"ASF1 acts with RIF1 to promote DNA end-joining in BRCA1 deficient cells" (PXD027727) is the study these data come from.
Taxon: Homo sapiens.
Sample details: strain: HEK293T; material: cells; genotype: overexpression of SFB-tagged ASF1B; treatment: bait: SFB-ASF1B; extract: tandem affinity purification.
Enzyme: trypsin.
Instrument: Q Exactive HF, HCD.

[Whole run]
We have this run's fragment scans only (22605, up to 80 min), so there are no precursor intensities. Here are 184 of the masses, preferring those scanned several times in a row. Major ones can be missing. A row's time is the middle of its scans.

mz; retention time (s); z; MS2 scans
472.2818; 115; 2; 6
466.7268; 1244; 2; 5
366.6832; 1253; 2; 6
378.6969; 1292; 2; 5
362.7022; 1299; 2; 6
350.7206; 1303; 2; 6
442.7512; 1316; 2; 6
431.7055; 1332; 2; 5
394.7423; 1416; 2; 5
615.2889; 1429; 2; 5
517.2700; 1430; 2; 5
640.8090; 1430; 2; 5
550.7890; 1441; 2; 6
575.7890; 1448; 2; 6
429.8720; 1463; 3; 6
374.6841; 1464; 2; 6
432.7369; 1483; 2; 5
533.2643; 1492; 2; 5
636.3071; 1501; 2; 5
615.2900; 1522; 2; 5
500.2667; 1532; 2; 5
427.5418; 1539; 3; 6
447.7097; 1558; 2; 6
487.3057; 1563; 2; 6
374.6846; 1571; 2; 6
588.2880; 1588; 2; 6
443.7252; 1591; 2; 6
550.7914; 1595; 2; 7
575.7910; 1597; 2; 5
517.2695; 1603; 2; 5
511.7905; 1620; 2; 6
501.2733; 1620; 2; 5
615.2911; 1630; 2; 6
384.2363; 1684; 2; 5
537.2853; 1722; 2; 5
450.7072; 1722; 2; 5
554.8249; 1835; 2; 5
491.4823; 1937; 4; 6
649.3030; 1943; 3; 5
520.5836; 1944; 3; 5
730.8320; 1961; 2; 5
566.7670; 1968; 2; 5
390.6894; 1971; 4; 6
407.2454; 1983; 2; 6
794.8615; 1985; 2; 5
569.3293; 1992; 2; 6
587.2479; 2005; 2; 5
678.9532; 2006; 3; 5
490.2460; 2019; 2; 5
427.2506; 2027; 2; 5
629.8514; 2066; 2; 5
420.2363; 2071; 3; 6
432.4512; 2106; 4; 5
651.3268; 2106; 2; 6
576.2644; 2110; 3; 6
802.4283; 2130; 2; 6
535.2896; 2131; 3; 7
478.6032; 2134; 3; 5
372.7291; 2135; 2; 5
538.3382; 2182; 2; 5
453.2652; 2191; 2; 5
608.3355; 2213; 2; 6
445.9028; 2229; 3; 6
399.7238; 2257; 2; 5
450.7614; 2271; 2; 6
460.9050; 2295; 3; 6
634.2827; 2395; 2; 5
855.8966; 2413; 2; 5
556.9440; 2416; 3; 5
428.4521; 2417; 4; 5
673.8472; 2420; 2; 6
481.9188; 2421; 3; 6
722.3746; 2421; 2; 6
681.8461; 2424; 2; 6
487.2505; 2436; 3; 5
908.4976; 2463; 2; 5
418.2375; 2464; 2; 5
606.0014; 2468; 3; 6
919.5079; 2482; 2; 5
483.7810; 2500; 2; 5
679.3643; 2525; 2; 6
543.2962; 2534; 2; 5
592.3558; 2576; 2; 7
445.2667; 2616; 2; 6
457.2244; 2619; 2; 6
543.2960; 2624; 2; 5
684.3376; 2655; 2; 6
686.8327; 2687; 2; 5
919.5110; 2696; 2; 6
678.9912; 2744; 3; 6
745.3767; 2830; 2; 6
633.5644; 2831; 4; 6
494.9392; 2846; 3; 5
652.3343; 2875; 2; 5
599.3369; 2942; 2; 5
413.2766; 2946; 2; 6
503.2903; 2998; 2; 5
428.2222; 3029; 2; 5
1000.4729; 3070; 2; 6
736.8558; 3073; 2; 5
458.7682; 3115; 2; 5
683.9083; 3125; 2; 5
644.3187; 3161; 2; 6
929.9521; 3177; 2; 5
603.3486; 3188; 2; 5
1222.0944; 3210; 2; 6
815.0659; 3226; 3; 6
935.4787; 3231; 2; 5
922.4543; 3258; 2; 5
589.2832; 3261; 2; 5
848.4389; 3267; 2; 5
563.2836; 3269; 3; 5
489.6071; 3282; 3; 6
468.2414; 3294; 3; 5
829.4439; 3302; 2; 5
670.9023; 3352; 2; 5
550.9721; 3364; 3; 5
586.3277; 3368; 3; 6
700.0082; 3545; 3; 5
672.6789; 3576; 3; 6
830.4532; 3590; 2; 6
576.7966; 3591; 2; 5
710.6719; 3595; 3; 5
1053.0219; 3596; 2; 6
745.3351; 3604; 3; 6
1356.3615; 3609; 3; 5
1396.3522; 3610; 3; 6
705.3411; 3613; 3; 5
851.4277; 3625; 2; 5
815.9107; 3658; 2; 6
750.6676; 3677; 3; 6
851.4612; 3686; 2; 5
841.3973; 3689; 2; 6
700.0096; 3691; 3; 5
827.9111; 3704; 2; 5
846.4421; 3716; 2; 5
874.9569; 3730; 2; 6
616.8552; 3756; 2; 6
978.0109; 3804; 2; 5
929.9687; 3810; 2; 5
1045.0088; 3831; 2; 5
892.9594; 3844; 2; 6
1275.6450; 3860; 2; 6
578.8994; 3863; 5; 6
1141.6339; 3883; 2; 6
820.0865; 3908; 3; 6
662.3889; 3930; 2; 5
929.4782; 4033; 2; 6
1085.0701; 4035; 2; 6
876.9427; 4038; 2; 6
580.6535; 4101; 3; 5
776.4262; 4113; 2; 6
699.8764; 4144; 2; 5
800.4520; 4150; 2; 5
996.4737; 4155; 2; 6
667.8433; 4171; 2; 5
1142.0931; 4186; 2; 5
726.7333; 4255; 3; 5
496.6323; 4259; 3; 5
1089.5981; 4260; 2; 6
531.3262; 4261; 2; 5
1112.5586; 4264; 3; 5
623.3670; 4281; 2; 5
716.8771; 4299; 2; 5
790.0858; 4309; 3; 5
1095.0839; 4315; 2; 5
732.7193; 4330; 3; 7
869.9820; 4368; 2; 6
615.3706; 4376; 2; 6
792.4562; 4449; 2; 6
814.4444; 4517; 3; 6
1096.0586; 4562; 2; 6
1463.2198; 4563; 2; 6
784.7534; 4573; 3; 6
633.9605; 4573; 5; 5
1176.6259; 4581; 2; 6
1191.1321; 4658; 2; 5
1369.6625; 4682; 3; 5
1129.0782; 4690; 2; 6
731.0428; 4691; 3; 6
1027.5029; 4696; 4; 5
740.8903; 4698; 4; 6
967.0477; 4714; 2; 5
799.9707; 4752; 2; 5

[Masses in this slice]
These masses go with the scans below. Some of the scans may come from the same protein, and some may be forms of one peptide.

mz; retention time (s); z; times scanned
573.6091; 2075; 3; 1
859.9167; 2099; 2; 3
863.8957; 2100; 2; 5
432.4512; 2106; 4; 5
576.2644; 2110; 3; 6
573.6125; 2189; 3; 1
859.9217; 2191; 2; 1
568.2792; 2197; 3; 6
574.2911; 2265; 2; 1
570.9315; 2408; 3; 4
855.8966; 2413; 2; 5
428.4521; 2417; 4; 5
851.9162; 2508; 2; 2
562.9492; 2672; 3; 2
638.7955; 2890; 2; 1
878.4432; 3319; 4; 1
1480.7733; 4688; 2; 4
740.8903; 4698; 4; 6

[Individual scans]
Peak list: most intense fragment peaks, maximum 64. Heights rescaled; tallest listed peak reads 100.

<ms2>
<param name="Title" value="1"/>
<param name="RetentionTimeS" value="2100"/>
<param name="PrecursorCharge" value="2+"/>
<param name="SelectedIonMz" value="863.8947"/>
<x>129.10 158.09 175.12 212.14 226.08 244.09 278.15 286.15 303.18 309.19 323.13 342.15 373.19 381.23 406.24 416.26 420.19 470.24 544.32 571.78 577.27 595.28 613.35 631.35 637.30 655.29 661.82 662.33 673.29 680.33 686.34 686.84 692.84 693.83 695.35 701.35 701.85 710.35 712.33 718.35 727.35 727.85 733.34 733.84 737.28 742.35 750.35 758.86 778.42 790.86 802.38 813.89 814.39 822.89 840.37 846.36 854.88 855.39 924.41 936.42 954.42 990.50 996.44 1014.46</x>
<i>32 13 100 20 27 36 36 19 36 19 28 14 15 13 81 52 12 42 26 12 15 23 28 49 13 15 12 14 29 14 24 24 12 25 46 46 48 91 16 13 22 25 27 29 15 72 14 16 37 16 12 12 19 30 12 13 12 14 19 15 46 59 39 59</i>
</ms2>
Likeliest peptide: ENPPM[+15.9949]KPDFSQLQR with an aluminium ion in place of three protons (+23.958 Da) (unlocalised) [0.80]; alternatively ENPP[+15.9949]MKPDFSQLQR and an aluminium ion in place of three protons (+23.958 Da), position not fixed by the fragments [0.10]
Peak assignments for the leading candidate: y1 (175.12); y2 (303.18); y3 (416.26); y4 (544.32); y5 (631.35); y6 (778.42); y8 (1014.46); y9^2+ (571.78); y11^2+ (693.83); y12^2+ (742.35); b2 (244.09); y1-17 (158.09); y2-17 (286.15); y5-18 (613.35); y8-18 (996.44); y11-64^2+ (661.82); y12-64^2+ (710.35); y12-18^2+ (733.34); y12-17^2+ (733.84); y13-17^2+ (790.86); b2-18 (226.08); b3-18 (323.13); b4-18 (420.19); precursor-18^2+ (854.88); PPM[+15.9949] internal (342.15); PM[+15.9949]K internal (373.19); PPM[+15.9949]K internal (470.24); y11-64^2+ 13C (662.33); precursor-18^2+ 13C (855.39)

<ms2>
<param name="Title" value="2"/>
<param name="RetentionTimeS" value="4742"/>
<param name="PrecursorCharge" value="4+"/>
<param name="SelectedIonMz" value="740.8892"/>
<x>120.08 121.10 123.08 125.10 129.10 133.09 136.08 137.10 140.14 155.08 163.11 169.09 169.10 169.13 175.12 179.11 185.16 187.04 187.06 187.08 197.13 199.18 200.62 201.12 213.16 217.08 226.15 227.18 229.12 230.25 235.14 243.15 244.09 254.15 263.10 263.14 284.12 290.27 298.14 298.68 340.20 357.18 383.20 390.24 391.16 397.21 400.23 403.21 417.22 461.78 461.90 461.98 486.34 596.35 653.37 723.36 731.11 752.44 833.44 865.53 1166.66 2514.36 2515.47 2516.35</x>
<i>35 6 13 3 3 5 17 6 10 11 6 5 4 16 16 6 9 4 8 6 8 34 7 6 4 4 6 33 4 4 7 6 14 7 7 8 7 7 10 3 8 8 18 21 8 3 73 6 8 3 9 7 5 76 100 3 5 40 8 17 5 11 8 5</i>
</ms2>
Likeliest peptide: IIYVGSAESEEFDQILDSVLVGPVPAGR [0.90]
Peak assignments: y1 (175.12); y4 (400.23); y4^2+ (200.62); y6 (596.35); y6^2+ (298.68); y7 (653.37); y8 (752.44); y9 (865.53); y12 (1166.66); b2 (227.18); b3 (390.24); b8 (833.44); y4-17 (383.20); a2 (199.18); GP internal (155.08); PA internal (169.10); PV-28 internal (169.13); VL-28 internal (185.16); PV internal (197.13); LD-28 internal (201.12); VL internal (213.16); ES internal (217.08); LD internal (229.12); YV-28 internal (235.14); DQ internal (244.09); VGP internal (254.15); FD internal (263.10); YV internal (263.14); FDQ internal (391.16); Imm-F (120.08); Imm-Y (136.08)

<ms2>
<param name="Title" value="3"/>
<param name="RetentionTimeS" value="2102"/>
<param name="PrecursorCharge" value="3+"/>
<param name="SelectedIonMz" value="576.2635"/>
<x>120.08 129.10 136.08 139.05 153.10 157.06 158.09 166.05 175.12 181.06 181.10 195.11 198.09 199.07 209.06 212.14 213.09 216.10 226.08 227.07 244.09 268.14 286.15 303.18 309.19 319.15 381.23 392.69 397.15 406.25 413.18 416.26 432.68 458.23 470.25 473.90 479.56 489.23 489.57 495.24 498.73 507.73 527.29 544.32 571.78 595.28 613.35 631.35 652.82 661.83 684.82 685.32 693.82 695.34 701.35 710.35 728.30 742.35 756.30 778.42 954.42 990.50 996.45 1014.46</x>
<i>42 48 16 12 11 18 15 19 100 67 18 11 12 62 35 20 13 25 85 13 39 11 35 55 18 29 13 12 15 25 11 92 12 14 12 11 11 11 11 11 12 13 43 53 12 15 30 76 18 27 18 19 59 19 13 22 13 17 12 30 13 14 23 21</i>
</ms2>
Likeliest peptide: ENPPM[+15.9949]KPDFSQLQR plus an aluminium ion in place of three protons (+23.958 Da), site not determined [0.75]; alternatively ENPP[+15.9949]MKPDFSQLQR, carrying an aluminium ion in place of three protons (+23.958 Da) at an undetermined site [0.15]
Peak assignments for the leading candidate: y1 (175.12); y2 (303.18); y3 (416.26); y4 (544.32); y5 (631.35); y6 (778.42); y8 (1014.46); y8^2+ (507.73); y9^2+ (571.78); y11^2+ (693.82); y12^2+ (742.35); y12^3+ (495.24); b2 (244.09); y1-17 (158.09); y2-17 (286.15); y4-17 (527.29); y5-18 (613.35); y8-18 (996.45); y8-18^2+ (498.73); y11-64^2+ (661.83); y11-18^2+ (684.82); y12-64^2+ (710.35); b2-18 (226.08); b2-17 (227.07); a2 (216.10); PP internal (195.11); PPM[+15.9949]K internal (470.25); PM[+15.9949]KPD[+23.9581]F internal (756.30); Imm-F (120.08); y11-18^2+ 13C (685.32)

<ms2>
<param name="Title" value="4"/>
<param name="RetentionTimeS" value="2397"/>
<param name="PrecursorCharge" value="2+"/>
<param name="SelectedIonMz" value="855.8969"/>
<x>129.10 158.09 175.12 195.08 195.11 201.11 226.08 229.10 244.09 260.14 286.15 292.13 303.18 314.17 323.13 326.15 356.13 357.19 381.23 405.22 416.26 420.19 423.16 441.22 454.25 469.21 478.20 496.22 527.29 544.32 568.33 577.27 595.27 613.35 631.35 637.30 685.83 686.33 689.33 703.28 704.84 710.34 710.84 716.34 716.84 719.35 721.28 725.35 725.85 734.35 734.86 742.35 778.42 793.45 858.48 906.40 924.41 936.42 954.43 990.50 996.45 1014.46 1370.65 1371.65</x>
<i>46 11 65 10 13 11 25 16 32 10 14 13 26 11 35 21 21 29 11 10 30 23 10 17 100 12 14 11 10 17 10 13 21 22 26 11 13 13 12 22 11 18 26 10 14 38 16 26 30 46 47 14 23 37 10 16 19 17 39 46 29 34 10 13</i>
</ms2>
Likeliest peptide: ENPPMKPDFSQLQR + an aluminium ion in place of three protons (+23.958 Da) (site open) [0.90]
Peak assignments: y1 (175.12); y2 (303.18); y3 (416.26); y4 (544.32); y5 (631.35); y6 (778.42); y8 (1014.46); y10^2+ (637.30); y11 (1370.65); y11^2+ (685.83); y12^2+ (734.35); b2 (244.09); y1-17 (158.09); y2-17 (286.15); y4-17 (527.29); y5-18 (613.35); y8-18 (996.45); y12-18^2+ (725.35); b2-18 (226.08); b3-18 (323.13); b4-18 (420.19); PPM internal (326.15); PMK internal (357.19); PPMK internal (454.25); y11^2+ 13C (686.33); y12-18^2+ 13C (725.85); y12^2+ 13C (734.86); y11 13C (1371.65)

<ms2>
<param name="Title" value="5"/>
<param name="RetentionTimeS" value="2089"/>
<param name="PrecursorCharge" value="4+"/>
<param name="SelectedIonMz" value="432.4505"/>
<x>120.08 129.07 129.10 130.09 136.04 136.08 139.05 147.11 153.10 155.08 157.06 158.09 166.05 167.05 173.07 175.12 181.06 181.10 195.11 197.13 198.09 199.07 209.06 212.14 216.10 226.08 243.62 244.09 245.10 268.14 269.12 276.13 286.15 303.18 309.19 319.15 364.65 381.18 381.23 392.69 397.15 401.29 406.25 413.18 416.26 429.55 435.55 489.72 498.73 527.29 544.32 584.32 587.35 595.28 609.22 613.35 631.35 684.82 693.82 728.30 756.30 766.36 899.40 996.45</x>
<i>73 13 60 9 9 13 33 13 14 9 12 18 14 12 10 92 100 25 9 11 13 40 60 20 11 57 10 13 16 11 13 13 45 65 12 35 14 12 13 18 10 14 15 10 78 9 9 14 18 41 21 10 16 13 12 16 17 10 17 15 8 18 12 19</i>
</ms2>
Compared with scan 4, this peptide measures about 15.99 Da heavier. Recurring here: that scan's b2, y1, y2, y3, y4 and y5. Shifted by that mass, divided by the ion's charge: that scan's y11^2+ to 693.82.
Likeliest peptide: ENPPM[+15.9949]KPDFSQLQR and an aluminium ion in place of three protons (+23.958 Da), position not fixed by the fragments [0.70]; alternatively ENPP[+15.9949]MKPDFSQLQR with an aluminium ion in place of three protons (+23.958 Da); the site is not settled [0.15]
Peak assignments for the leading candidate: y1 (175.12); y2 (303.18); y3 (416.26); y4 (544.32); y5 (631.35); y11^2+ (693.82); b2 (244.09); y1-17 (158.09); y2-17 (286.15); y4-17 (527.29); y5-18 (613.35); y7-18 (899.40); y8-18 (996.45); y8-18^2+ (498.73); y11-18^2+ (684.82); b2-18 (226.08); a2 (216.10); PP internal (195.11); PM[+15.9949] internal (245.10); PM[+15.9949]KPD[+23.9581]F internal (756.30); Imm-F (120.08)

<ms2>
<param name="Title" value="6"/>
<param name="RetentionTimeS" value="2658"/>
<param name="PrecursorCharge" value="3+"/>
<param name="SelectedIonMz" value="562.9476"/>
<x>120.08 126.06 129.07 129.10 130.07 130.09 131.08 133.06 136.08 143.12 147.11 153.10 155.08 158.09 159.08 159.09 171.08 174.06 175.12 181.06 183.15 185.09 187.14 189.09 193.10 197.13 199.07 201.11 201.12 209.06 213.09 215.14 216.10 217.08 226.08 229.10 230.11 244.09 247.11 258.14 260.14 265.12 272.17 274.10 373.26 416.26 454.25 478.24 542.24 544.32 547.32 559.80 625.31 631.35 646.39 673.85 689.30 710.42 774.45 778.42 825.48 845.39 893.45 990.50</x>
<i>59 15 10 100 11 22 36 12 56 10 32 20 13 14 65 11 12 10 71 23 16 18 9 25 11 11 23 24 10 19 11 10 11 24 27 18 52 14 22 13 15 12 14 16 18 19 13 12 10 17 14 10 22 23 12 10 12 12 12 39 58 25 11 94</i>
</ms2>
Compared with scan 4, this peptide measures about 23.96 Da lighter. The peaks in common include scan 4's b2, y1, y3, y4, y5 and y6. Moved by the same mass, divided by the ion's charge: that scan's y8 to 990.50, y11^2+ to 673.85.
Likeliest peptide: ENPPMKPDFSQLQR [0.99]
Peak assignments: y1 (175.12); y3 (416.26); y4 (544.32); y5 (631.35); y6 (778.42); y7 (893.45); y8 (990.50); y9^2+ (559.80); y11^2+ (673.85); b2 (244.09); y1-17 (158.09); b2-18 (226.08); a2 (216.10); PPMK internal (454.25); Imm-F (120.08)

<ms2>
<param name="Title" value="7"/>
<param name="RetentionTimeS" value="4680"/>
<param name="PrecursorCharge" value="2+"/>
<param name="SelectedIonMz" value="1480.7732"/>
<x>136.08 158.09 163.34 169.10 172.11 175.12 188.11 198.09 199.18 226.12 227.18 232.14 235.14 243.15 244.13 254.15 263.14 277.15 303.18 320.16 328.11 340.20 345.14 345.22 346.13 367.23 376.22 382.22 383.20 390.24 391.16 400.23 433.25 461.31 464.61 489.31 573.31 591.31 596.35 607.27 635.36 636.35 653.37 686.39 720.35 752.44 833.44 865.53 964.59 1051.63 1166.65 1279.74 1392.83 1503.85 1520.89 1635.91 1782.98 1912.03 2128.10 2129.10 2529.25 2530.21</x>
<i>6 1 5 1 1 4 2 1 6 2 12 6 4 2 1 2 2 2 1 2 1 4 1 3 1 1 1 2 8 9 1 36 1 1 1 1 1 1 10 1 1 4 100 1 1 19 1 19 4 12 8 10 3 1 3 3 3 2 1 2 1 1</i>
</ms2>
Same neutral mass as scan 2, in a different charge state. Recurring here: scan 2's b8, y1, y4, y6, y7, y8, y9 and y12.
Likeliest peptide: IIYVGSAESEEFDQILDSVLVGPVPAGR [0.99]
Peak assignments: y1 (175.12); y2 (232.14); y3 (303.18); y4 (400.23); y6 (596.35); y7 (653.37); y8 (752.44); y9 (865.53); y10 (964.59); y11 (1051.63); y12 (1166.65); y13 (1279.74); y14 (1392.83); y15 (1520.89); y16 (1635.91); y17 (1782.98); y18 (1912.03); y20 (2128.10); b2 (227.18); b3 (390.24); b4 (489.31); b8 (833.44); y1-17 (158.09); y4-18 (382.22); y4-17 (383.20); y7-17 (636.35); y15-17 (1503.85); b7-18 (686.39); a2 (199.18); a4 (461.31); PA internal (169.10); PAG internal (226.12); YV-28 internal (235.14); VGS internal (244.13); VGP internal (254.15); YV internal (263.14); IY internal (277.15); ESE-18 internal (328.11); GSAE internal (345.14); ESE internal (346.13); LVGP internal (367.23); IYV internal (376.22); FDQ internal (391.16); Imm-Y (136.08); y20 13C (2129.10)

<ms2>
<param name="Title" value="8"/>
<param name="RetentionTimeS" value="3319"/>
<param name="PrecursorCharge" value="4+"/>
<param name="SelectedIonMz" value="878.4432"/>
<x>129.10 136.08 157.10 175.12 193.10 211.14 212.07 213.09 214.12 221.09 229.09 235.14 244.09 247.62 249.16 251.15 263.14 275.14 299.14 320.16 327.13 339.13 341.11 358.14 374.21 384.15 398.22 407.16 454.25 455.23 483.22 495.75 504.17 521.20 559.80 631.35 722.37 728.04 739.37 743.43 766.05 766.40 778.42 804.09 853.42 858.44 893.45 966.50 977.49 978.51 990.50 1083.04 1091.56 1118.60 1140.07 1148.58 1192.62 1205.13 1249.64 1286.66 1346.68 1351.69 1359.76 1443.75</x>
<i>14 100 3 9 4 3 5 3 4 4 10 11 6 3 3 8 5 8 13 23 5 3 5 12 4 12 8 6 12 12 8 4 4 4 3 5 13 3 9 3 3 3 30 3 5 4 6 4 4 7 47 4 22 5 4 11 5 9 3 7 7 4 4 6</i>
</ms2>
Compared with scan 6, the neutral mass is about 1823.92 Da heavier. The peaks in common include that scan's y1, y5, y6, y7, y8 and y9^2+.
Likeliest peptide: VGYYVNNEYLNPELRENPPMKPDFSQLQR [0.99]
Peak assignments: y1 (175.12); y5 (631.35); y6 (778.42); y7 (893.45); y8 (990.50); y8^2+ (495.75); y9 (1118.60); y9^2+ (559.80); y10 (1249.64); y11 (1346.68); y12 (1443.75); y12^2+ (722.37); y16^2+ (978.51); y18^2+ (1091.56); y18^3+ (728.04); y19^2+ (1148.58); y19^3+ (766.05); y20^2+ (1205.13); y21^2+ (1286.66); b2 (157.10); b3 (320.16); b4 (483.22); y18-17^2+ (1083.04); y19-17^2+ (1140.07); a2 (129.10); a4 (455.23); GY-28 internal (193.10); PD internal (213.09); VN internal (214.12); GY internal (221.09); NN internal (229.09); YV-28 internal (235.14); NE internal (244.09); YV internal (263.14); YY-28 internal (299.14); YY internal (327.13); NNE internal (358.14); GYY internal (384.15); NEY internal (407.16); PPMK internal (454.25); NNEY internal (521.20); PELREN internal (739.37); Imm-Y (136.08)

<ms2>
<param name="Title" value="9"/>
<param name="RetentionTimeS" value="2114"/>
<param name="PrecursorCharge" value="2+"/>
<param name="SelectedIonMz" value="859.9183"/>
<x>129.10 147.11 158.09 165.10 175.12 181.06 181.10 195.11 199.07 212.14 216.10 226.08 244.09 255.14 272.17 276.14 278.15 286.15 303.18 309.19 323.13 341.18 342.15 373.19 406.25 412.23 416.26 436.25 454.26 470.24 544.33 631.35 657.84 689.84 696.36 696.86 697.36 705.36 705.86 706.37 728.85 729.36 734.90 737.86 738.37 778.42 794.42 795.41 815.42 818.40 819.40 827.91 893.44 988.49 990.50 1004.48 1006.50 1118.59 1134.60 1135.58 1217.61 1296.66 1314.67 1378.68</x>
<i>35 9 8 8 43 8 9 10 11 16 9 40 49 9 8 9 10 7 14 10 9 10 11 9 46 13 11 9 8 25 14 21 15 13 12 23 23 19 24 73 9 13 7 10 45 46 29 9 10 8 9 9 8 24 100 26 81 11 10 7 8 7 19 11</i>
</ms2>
Likeliest peptide: ENPPM[+15.9949]KP[+15.9949]DFSQLQR [0.40]; alternatively ENPP[+15.9949]M[+15.9949]KPDFSQLQR [0.30]; alternatively ENPP[+15.9949]MKP[+15.9949]DFSQLQR [0.05]
Peak assignments for the leading candidate: y1 (175.12); y2 (303.18); y3 (416.26); y4 (544.33); y5 (631.35); y6 (778.42); y7 (893.44); y8 (1006.50); y9 (1134.60); y11 (1378.68); y11^2+ (689.84); y12^2+ (738.37); b2 (244.09); y1-17 (158.09); y2-17 (286.15); y8-18 (988.49); y11-64 (1314.67); y11-64^2+ (657.84); y12-64^2+ (706.37); y12-18^2+ (729.36); b2-18 (226.08); b3-18 (323.13); a2 (216.10); precursor-64^2+ (827.91); PPM[+15.9949] internal (342.15); PM[+15.9949]K internal (373.19); PPM[+15.9949]K internal (470.24)

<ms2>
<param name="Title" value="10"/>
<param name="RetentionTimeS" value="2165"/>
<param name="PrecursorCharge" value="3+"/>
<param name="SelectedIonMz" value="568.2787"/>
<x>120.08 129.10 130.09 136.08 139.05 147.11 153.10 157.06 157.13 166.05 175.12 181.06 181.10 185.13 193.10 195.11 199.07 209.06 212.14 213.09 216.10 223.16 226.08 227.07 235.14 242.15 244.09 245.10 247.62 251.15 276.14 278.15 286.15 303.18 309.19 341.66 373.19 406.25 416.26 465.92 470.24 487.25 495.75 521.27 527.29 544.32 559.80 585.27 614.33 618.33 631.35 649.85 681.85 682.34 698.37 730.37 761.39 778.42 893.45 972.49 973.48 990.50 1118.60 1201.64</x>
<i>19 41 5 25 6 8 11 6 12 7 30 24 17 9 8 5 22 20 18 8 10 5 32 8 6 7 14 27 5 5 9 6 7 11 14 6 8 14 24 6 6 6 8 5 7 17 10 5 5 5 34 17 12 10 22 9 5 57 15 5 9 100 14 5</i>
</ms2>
Compared with scan 6, the neutral mass is about 15.99 Da heavier. Recurring here: scan 6's y1, y3, y4, y5, y6, y7, y8 and y9^2+. Moved by the same mass, divided by the ion's charge: that scan's y11^2+ to 681.85.
Likeliest peptide: ENPPM[+15.9949]KPDFSQLQR [0.99]
Peak assignments: y1 (175.12); y2 (303.18); y3 (416.26); y4 (544.32); y5 (631.35); y6 (778.42); y7 (893.45); y8 (990.50); y8^2+ (495.75); y9 (1118.60); y9^2+ (559.80); y11^2+ (681.85); y12^2+ (730.37); y12^3+ (487.25); b2 (244.09); y2-17 (286.15); y4-17 (527.29); y5-17 (614.33); y6-17 (761.39); y8-18 (972.49); y8-17 (973.48); y10-64 (1201.64); y11-64^2+ (649.85); y12-64^2+ (698.37); b2-18 (226.08); b2-17 (227.07); a2 (216.10); PP internal (195.11); PD internal (213.09); QL internal (242.15); PM[+15.9949] internal (245.10); M[+15.9949]K internal (276.14); PM[+15.9949]K internal (373.19); PPM[+15.9949]K internal (470.24); PM[+15.9949]KPD internal (585.27); Imm-F (120.08)

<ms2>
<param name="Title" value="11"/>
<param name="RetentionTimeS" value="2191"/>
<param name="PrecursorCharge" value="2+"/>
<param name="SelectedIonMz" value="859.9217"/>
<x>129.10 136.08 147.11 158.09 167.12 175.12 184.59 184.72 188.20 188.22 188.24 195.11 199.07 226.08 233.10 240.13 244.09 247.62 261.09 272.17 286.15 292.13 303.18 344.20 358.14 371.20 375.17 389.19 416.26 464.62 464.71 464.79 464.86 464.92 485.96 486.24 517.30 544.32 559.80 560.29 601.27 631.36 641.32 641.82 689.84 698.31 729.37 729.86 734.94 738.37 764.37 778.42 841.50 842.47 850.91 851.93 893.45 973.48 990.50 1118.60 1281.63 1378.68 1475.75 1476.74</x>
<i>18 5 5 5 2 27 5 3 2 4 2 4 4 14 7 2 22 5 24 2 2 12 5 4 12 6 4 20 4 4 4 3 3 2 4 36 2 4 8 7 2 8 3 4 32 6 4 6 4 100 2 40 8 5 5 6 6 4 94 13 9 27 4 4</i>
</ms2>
Relative to scan 6, the neutral mass is about 32.01 Da heavier. The peaks in common include that scan's y1, y3, y4, y5, y6, y7, y8 and y9^2+. Shifted by that mass, divided by the ion's charge: scan 6's y11^2+ to 689.84.
Likeliest peptide: ENPPM[+31.9898]KPDFSQLQR [0.90]
Peak assignments: y1 (175.12); y2 (303.18); y3 (416.26); y4 (544.32); y5 (631.36); y6 (778.42); y7 (893.45); y8 (990.50); y9 (1118.60); y9^2+ (559.80); y10 (1281.63); y10^2+ (641.32); y11 (1378.68); y11^2+ (689.84); y12^2+ (738.37); b2 (244.09); y1-17 (158.09); y2-17 (286.15); y8-17 (973.48); y12-18^2+ (729.37); b2-18 (226.08); precursor-18^2+ (850.91); PP-28 internal (167.12); PP internal (195.11); PM[+31.9898]-28 internal (233.10); PM[+31.9898] internal (261.09); M[+31.9898]K internal (292.13); PPM[+31.9898] internal (358.14); PM[+31.9898]K internal (389.19); PPM[+31.9898]K internal (486.24); y10^2+ 13C (641.82)

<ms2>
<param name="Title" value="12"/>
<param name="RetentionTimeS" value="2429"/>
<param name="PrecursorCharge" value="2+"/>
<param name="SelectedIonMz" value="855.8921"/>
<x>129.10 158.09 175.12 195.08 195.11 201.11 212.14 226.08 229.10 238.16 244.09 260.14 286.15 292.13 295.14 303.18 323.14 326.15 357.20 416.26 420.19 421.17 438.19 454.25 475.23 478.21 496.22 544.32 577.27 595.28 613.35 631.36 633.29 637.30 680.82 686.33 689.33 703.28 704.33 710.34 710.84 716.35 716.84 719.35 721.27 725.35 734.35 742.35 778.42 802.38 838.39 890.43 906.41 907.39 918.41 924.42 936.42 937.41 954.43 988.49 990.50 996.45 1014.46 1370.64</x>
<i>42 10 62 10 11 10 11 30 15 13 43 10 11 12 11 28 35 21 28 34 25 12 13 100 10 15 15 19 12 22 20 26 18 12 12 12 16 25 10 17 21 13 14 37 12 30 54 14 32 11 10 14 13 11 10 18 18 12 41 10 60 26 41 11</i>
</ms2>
The same precursor as scan 4. Shared peaks include that scan's y3, y4, y5, y6, y8, y10^2+, y11 and y12^2+.
Likeliest peptide: ENPPMKPDFSQLQR with an aluminium ion in place of three protons (+23.958 Da); the site is not settled [0.90]
Peak assignments: y1 (175.12); y2 (303.18); y3 (416.26); y4 (544.32); y5 (631.36); y6 (778.42); y8 (1014.46); y10^2+ (637.30); y11 (1370.64); y12^2+ (734.35); b2 (244.09); b4 (438.19); y1-17 (158.09); y2-17 (286.15); y5-18 (613.35); y8-18 (996.45); y12-18^2+ (725.35); b2-18 (226.08); b3-18 (323.14); b4-18 (420.19); b4-17 (421.17); PP internal (195.11); PM-28 internal (201.11); PM internal (229.10); MK internal (260.14); PPM internal (326.15); PMK internal (357.20); PPMK internal (454.25)

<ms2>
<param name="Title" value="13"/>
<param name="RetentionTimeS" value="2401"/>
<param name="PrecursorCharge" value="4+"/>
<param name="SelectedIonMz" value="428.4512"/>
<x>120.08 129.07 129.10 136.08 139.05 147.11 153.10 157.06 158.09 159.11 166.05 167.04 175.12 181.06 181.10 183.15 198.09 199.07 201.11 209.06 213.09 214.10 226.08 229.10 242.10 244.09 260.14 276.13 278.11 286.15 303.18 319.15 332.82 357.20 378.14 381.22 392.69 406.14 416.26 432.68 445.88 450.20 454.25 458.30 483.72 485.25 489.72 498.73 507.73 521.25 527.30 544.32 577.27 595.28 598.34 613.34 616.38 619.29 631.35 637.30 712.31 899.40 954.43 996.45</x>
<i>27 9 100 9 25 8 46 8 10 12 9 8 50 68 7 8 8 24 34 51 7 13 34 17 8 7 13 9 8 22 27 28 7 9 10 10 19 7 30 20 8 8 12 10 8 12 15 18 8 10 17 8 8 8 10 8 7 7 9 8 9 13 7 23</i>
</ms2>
Same neutral mass as scan 4, at another charge and at about the same time. Shared peaks include that scan's b2, y1, y2, y3, y4, y5 and y10^2+.
Likeliest peptide: ENPPMKPDFSQLQR and an aluminium ion in place of three protons (+23.958 Da), position not fixed by the fragments [0.90]
Peak assignments: y1 (175.12); y2 (303.18); y3 (416.26); y4 (544.32); y5 (631.35); y8^2+ (507.73); y10^2+ (637.30); b2 (244.09); y1-17 (158.09); y2-17 (286.15); y4-17 (527.30); y5-18 (613.34); y7-18 (899.40); y7-18^2+ (450.20); y8-18 (996.45); y8-18^2+ (498.73); b2-18 (226.08); PMK internal (357.20); PPMK internal (454.25); Imm-F (120.08)

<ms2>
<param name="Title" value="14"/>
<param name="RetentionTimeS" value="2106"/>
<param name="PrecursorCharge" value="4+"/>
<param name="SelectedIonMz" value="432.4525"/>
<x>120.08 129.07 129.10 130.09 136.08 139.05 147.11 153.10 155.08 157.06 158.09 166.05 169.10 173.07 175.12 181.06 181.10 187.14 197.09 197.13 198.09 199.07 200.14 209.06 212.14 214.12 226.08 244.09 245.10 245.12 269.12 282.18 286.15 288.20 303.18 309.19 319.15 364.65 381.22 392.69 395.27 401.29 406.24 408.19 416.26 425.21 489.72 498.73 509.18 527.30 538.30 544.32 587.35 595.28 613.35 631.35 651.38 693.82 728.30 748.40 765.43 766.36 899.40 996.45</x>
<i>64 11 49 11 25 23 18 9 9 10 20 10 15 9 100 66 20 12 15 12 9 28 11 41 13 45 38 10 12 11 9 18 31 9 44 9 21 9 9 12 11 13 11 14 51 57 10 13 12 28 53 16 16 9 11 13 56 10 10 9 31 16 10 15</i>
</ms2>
Against scan 4, the neutral mass is about 16.00 Da heavier. Shared peaks include scan 4's b2, y1, y2, y3, y4 and y5. Moved by the same mass, divided by the ion's charge: that scan's y11^2+ to 693.82.
Likeliest peptide: ENPPM[+15.9949]KPDFSQLQR + an aluminium ion in place of three protons (+23.958 Da) (site open) [0.65]; alternatively ENPP[+15.9949]MKPDFSQLQR, carrying an aluminium ion in place of three protons (+23.958 Da) at an undetermined site [0.15]
Peak assignments for the leading candidate: y1 (175.12); y2 (303.18); y3 (416.26); y4 (544.32); y5 (631.35); y11^2+ (693.82); b2 (244.09); y1-17 (158.09); y2-17 (286.15); y4-17 (527.30); y7-18 (899.40); y8-18 (996.45); y8-18^2+ (498.73); b2-18 (226.08); Imm-F (120.08)

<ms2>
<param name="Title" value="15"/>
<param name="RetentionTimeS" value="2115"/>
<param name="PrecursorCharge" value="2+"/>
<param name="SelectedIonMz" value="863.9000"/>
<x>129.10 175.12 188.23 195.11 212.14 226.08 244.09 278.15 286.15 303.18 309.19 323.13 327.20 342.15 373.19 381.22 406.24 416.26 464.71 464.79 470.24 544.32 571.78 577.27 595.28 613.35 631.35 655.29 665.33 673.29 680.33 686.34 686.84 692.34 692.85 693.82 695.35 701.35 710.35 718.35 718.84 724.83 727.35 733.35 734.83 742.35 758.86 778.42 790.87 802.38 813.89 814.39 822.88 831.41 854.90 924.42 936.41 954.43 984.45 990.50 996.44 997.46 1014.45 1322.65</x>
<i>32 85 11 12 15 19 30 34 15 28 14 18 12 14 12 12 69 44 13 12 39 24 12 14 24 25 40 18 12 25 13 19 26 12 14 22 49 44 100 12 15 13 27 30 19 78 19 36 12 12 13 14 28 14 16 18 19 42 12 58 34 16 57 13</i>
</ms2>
Compared with scan 4, the neutral mass is about 16.01 Da heavier. Recurring here: scan 4's b2, y1, y2, y3, y4, y5, y6 and y8. Shifted by that mass, divided by the ion's charge: that scan's y11^2+ to 693.82, y12^2+ to 742.35.
Likeliest peptide: ENPPM[+15.9949]KPDFSQLQR plus an aluminium ion in place of three protons (+23.958 Da), site not determined [0.80]; alternatively ENPP[+15.9949]MKPDFSQLQR with an aluminium ion in place of three protons (+23.958 Da) (unlocalised) [0.10]
Peak assignments for the leading candidate: y1 (175.12); y2 (303.18); y3 (416.26); y4 (544.32); y5 (631.35); y6 (778.42); y8 (1014.45); y9^2+ (571.78); y11^2+ (693.82); y12^2+ (742.35); b2 (244.09); y2-17 (286.15); y5-18 (613.35); y8-18 (996.44); y11-64 (1322.65); y12-64^2+ (710.35); y12-18^2+ (733.35); y13-17^2+ (790.87); b2-18 (226.08); b3-18 (323.13); precursor-18^2+ (854.90); PPM[+15.9949] internal (342.15); PM[+15.9949]K internal (373.19); PPM[+15.9949]K internal (470.24)

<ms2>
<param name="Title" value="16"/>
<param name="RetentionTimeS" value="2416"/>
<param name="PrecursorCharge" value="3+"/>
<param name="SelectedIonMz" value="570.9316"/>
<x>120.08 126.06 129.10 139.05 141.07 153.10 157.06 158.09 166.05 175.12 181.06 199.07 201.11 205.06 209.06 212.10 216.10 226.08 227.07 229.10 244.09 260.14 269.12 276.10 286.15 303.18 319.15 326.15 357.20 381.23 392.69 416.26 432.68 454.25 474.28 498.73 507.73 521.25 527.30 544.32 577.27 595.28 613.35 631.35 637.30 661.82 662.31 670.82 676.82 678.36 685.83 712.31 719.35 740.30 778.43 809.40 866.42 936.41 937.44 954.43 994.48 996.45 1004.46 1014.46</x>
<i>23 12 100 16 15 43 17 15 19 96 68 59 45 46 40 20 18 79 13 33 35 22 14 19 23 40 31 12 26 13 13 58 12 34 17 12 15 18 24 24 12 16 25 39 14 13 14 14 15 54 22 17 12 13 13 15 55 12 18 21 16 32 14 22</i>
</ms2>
Same neutral mass as scan 13, at another charge and at about the same time. Shared peaks include that scan's b2, y1, y2, y3, y4, y5, y8^2+ and y10^2+.
Likeliest peptide: ENPPMKPDFSQLQR plus an aluminium ion in place of three protons (+23.958 Da), site not determined [0.90]
Peak assignments: y1 (175.12); y2 (303.18); y3 (416.26); y4 (544.32); y5 (631.35); y6 (778.43); y8 (1014.46); y8^2+ (507.73); y10^2+ (637.30); y11^2+ (685.83); b2 (244.09); y1-17 (158.09); y2-17 (286.15); y4-17 (527.30); y5-18 (613.35); y8-18 (996.45); y8-18^2+ (498.73); y11-18^2+ (676.82); b2-18 (226.08); b2-17 (227.07); a2 (216.10); PPM internal (326.15); PMK internal (357.20); PPMK internal (454.25); PMKPD[+23.9581]F internal (740.30); Imm-F (120.08)

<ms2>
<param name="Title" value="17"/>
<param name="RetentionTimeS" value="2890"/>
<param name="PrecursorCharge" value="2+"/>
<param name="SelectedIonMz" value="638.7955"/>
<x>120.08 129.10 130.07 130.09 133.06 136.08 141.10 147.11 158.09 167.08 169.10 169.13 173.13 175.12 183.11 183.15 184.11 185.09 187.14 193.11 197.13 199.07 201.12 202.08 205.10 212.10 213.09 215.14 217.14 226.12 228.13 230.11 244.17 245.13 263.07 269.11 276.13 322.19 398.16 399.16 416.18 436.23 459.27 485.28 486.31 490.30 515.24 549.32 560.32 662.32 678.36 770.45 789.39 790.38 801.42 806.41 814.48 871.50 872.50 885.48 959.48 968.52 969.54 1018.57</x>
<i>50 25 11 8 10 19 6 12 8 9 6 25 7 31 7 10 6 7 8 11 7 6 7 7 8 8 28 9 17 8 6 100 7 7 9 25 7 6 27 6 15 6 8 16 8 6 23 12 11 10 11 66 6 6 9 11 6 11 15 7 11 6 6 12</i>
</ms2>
Likeliest peptide: HMFVFQADAPN [0.98]
Peak assignments: y1 (133.06); y2 (230.11); b2 (269.11); b3 (416.18); b4 (515.24); b5 (662.32); b6 (790.38); y2-18 (212.10); y2-17 (213.09); b3-18 (398.16); Imm-F (120.08)

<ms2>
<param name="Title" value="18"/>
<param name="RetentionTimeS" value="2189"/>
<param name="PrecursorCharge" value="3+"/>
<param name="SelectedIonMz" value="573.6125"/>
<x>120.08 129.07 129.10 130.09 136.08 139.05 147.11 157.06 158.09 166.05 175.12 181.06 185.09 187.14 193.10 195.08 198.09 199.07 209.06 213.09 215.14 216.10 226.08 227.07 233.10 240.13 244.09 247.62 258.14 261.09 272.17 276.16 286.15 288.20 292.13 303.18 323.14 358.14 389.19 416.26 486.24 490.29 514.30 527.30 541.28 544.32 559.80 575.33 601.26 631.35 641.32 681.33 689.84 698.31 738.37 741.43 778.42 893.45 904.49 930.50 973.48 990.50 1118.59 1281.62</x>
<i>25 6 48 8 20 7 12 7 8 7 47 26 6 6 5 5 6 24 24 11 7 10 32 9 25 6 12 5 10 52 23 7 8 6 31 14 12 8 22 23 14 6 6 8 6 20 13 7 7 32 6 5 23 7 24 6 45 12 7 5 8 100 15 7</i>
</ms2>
Same neutral mass as scan 11, at another charge and at about the same time. Recurring here: that scan's y7, y8, y9, y9^2+, y10, y10^2+, y11^2+ and y12^2+.
Likeliest peptide: ENPPM[+31.9898]KPDFSQLQR [0.90]
Peak assignments: y1 (175.12); y2 (303.18); y3 (416.26); y4 (544.32); y5 (631.35); y6 (778.42); y7 (893.45); y8 (990.50); y9 (1118.59); y9^2+ (559.80); y10 (1281.62); y10^2+ (641.32); y11^2+ (689.84); y12^2+ (738.37); b2 (244.09); y1-17 (158.09); y2-17 (286.15); y4-17 (527.30); y8-17 (973.48); y11-17^2+ (681.33); b2-18 (226.08); b2-17 (227.07); b3-18 (323.14); a2 (216.10); PD-28 internal (185.09); PD internal (213.09); PM[+31.9898]-28 internal (233.10); PM[+31.9898] internal (261.09); M[+31.9898]K internal (292.13); PPM[+31.9898] internal (358.14); PM[+31.9898]K internal (389.19); PPM[+31.9898]K internal (486.24); PM[+31.9898]KPD internal (601.26); PPM[+31.9898]KPD internal (698.31); Imm-F (120.08)

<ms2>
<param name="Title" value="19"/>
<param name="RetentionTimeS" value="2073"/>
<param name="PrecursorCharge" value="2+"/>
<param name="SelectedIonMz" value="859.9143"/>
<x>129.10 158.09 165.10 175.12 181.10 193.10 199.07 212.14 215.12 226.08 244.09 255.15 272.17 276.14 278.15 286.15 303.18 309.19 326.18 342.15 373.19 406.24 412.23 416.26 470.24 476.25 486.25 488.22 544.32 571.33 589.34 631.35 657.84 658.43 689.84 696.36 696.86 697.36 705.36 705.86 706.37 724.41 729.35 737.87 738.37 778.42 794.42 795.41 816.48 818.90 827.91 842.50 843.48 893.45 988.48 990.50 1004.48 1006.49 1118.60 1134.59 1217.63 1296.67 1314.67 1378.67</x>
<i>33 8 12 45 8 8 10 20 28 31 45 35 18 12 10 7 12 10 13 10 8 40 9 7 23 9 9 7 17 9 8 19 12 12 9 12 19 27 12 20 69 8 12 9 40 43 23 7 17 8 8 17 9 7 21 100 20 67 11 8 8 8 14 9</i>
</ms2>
Same neutral mass as scan 18, at another charge, but 2 min earlier. Shared peaks include that scan's y4, y5, y6, y7, y8, y9, y11^2+ and y12^2+.
Likeliest peptide: ENPPM[+31.9898]KPDFSQLQR [0.90]
Peak assignments: y1 (175.12); y2 (303.18); y3 (416.26); y4 (544.32); y5 (631.35); y6 (778.42); y7 (893.45); y8 (990.50); y9 (1118.60); y11 (1378.67); y11^2+ (689.84); y12^2+ (738.37); b2 (244.09); y1-17 (158.09); y2-17 (286.15); b2-18 (226.08); FSQL internal (476.25)

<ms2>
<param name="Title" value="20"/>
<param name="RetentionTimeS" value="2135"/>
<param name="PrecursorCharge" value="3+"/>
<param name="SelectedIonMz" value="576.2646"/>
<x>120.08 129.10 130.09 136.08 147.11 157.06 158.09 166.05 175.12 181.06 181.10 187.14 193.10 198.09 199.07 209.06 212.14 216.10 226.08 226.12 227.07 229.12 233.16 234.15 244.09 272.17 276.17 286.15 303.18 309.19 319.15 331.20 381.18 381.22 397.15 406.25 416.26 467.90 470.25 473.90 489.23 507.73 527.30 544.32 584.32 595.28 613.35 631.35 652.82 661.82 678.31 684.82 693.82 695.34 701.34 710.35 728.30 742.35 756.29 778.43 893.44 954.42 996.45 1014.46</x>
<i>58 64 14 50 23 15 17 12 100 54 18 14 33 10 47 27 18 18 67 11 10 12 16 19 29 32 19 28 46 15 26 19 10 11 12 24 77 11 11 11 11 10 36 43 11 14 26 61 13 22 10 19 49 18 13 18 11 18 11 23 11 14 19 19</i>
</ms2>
Compared with scan 4, the neutral mass is about 15.99 Da heavier. Shared peaks include scan 4's b2, y1, y2, y3, y4, y5, y6 and y8. Shifted by that mass, divided by the ion's charge: scan 4's y11^2+ to 693.82, y12^2+ to 742.35.
Likeliest peptide: ENPPM[+15.9949]KPDFSQLQR, carrying an aluminium ion in place of three protons (+23.958 Da) at an undetermined site [0.75]; alternatively ENPP[+15.9949]MKPDFSQLQR with an aluminium ion in place of three protons (+23.958 Da) (unlocalised) [0.15]
Peak assignments for the leading candidate: y1 (175.12); y2 (303.18); y3 (416.26); y4 (544.32); y5 (631.35); y6 (778.43); y8 (1014.46); y8^2+ (507.73); y11^2+ (693.82); y12^2+ (742.35); b2 (244.09); y1-17 (158.09); y2-17 (286.15); y4-17 (527.30); y5-18 (613.35); y8-18 (996.45); y11-64^2+ (661.82); y11-18^2+ (684.82); y12-64^2+ (710.35); b2-18 (226.08); b2-17 (227.07); a2 (216.10); PPM[+15.9949]K internal (470.25); PM[+15.9949]KPD[+23.9581]F internal (756.29); Imm-F (120.08)

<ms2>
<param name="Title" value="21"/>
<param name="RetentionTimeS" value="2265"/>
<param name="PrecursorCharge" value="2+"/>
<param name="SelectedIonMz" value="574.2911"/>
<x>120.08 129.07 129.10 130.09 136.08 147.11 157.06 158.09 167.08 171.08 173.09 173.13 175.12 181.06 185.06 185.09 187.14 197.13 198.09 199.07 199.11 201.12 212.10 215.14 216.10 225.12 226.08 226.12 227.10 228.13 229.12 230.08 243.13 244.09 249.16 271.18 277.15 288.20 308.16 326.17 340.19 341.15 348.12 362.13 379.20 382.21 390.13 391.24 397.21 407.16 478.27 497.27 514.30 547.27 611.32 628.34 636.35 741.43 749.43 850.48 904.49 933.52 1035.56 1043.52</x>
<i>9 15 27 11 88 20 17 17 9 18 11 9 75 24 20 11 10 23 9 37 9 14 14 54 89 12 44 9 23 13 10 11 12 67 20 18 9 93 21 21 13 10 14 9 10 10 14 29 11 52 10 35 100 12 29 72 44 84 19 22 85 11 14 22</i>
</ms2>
Likeliest peptide: NEYLNPELR [0.99]
Peak assignments: y1 (175.12); y2 (288.20); y4 (514.30); y5 (628.34); y6 (741.43); y7 (904.49); b2 (244.09); b3 (407.16); y1-17 (158.09); y2-17 (271.18); y4-17 (497.27); y5-17 (611.32); b2-18 (226.08); b3-17 (390.13); a2 (216.10); PE-28 internal (199.11); NP internal (212.10); EL-28 internal (215.14); EL-18 internal (225.12); PE internal (227.10); LN internal (228.13); EL internal (243.13); YL-28 internal (249.16); YL internal (277.15); PEL internal (340.19); NPE internal (341.15); Imm-Y (136.08)

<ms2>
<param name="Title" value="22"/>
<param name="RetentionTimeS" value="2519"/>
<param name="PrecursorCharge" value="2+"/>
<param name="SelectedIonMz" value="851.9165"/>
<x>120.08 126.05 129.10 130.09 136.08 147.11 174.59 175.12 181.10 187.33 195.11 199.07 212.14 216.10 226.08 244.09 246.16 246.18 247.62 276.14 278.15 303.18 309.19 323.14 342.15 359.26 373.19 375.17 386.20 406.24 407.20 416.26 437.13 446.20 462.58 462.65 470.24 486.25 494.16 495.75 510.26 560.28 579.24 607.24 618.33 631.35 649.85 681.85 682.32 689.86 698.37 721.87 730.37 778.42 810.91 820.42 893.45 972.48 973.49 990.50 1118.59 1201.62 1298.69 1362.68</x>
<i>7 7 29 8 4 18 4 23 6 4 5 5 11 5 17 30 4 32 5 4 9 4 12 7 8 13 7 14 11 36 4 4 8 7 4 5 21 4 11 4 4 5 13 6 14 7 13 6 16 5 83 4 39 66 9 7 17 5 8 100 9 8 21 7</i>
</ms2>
The same neutral mass as scan 10, in a different charge state, but 6 min later. Shared peaks include scan 10's y5, y6, y7, y8, y8^2+, y9, y11^2+ and y12^2+.
Likeliest peptide: ENPPM[+15.9949]KPDFSQLQR [0.99]
Peak assignments: y1 (175.12); y2 (303.18); y3 (416.26); y5 (631.35); y6 (778.42); y7 (893.45); y8 (990.50); y8^2+ (495.75); y9 (1118.59); y11 (1362.68); y11^2+ (681.85); y12^2+ (730.37); b2 (244.09); y8-18 (972.48); y11-64 (1298.69); y11-64^2+ (649.85); y12-64^2+ (698.37); b2-18 (226.08); b3-18 (323.14); a2 (216.10); PP internal (195.11); M[+15.9949]K internal (276.14); PPM[+15.9949] internal (342.15); PM[+15.9949]K internal (373.19); PPM[+15.9949]K internal (470.24); PPM[+15.9949]KPD internal (682.32); Imm-F (120.08)

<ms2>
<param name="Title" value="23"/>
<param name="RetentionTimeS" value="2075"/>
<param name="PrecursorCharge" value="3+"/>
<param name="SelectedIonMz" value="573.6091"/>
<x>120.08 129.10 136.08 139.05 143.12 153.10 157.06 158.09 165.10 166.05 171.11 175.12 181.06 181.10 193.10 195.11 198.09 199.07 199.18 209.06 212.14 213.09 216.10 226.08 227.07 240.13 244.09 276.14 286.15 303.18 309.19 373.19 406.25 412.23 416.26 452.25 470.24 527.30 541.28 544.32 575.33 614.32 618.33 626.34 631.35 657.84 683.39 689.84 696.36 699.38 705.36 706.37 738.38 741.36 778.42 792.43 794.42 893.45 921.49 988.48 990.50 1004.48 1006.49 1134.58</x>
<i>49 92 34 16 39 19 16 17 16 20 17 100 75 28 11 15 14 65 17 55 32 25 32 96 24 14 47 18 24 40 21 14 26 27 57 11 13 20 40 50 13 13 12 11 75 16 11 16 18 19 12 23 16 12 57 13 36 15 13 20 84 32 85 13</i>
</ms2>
Relative to scan 22, the neutral mass is about 15.99 Da heavier. Recurring here: that scan's b2, y1, y2, y3, y5, y6 and y7. Shifted by that mass, divided by the ion's charge: scan 22's y8 to 1006.49, y9 to 1134.58, y11^2+ to 689.84.
Likeliest peptide: ENPPM[+15.9949]KP[+15.9949]DFSQLQR [0.55]; alternatively ENPP[+15.9949]MKP[+15.9949]DFSQLQR [0.10]; alternatively ENPP[+15.9949]M[+15.9949]KPDFSQLQR [0.05]
Peak assignments for the leading candidate: y1 (175.12); y2 (303.18); y3 (416.26); y4 (544.32); y5 (631.35); y6 (778.42); y7 (893.45); y8 (1006.49); y9 (1134.58); y11^2+ (689.84); b2 (244.09); y1-17 (158.09); y2-17 (286.15); y4-17 (527.30); y5-17 (614.32); y8-18 (988.48); y11-64^2+ (657.84); b2-18 (226.08); b2-17 (227.07); a2 (216.10); PP internal (195.11); M[+15.9949]K internal (276.14); PM[+15.9949]K internal (373.19); PPM[+15.9949]K internal (470.24); Imm-F (120.08)

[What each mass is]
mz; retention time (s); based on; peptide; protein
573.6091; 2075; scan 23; ENPPM[+15.9949]KP[+15.9949]DFSQLQR (uncertain); ASF1B, if the peptide is right
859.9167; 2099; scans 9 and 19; ENPPM[+31.9898]KPDFSQLQR; ASF1B
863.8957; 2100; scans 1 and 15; ENPPM[+15.9949]KPDFSQLQR, carrying an aluminium ion in place of three protons (+23.958 Da) at an undetermined site (site uncertain); ASF1B
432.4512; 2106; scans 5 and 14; ENPPM[+15.9949]KPDFSQLQR + an aluminium ion in place of three protons (+23.958 Da) (site open) (site uncertain); ASF1B
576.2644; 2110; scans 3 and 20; ENPPM[+15.9949]KPDFSQLQR + an aluminium ion in place of three protons (+23.958 Da) (site open) (site uncertain); ASF1B
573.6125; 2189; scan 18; ENPPM[+31.9898]KPDFSQLQR; ASF1B
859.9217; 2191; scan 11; ENPPM[+31.9898]KPDFSQLQR; ASF1B
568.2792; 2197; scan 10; ENPPM[+15.9949]KPDFSQLQR; ASF1B
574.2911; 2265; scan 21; NEYLNPELR; ASF1B
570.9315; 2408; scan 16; ENPPMKPDFSQLQR plus an aluminium ion in place of three protons (+23.958 Da), site not determined; ASF1B
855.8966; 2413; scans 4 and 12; ENPPMKPDFSQLQR, carrying an aluminium ion in place of three protons (+23.958 Da) at an undetermined site; ASF1B
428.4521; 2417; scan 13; ENPPMKPDFSQLQR with an aluminium ion in place of three protons (+23.958 Da) (unlocalised); ASF1B
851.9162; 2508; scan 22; ENPPM[+15.9949]KPDFSQLQR; ASF1B
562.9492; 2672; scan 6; ENPPMKPDFSQLQR; ASF1B
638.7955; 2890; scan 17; HMFVFQADAPN; ASF1B (or a close relative)
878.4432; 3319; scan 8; VGYYVNNEYLNPELRENPPMKPDFSQLQR; ASF1B
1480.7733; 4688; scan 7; IIYVGSAESEEFDQILDSVLVGPVPAGR; ASF1B
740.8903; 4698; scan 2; IIYVGSAESEEFDQILDSVLVGPVPAGR; ASF1B

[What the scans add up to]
- Scans 1, 2, 3, 4, 5, 6, 7, 8, 10, 11, 12, 13, 15, 16, 17, 18, 19, 20, 21 and 22: 5 peptides of Histone chaperone ASF1B (ASF1B, Q9NVP2). These scans cover residues 42-80 and 109-137 of its 202 residues. 1 of the peptides could also come from a close relative. Scans 9, 14 and 23 may belong here too.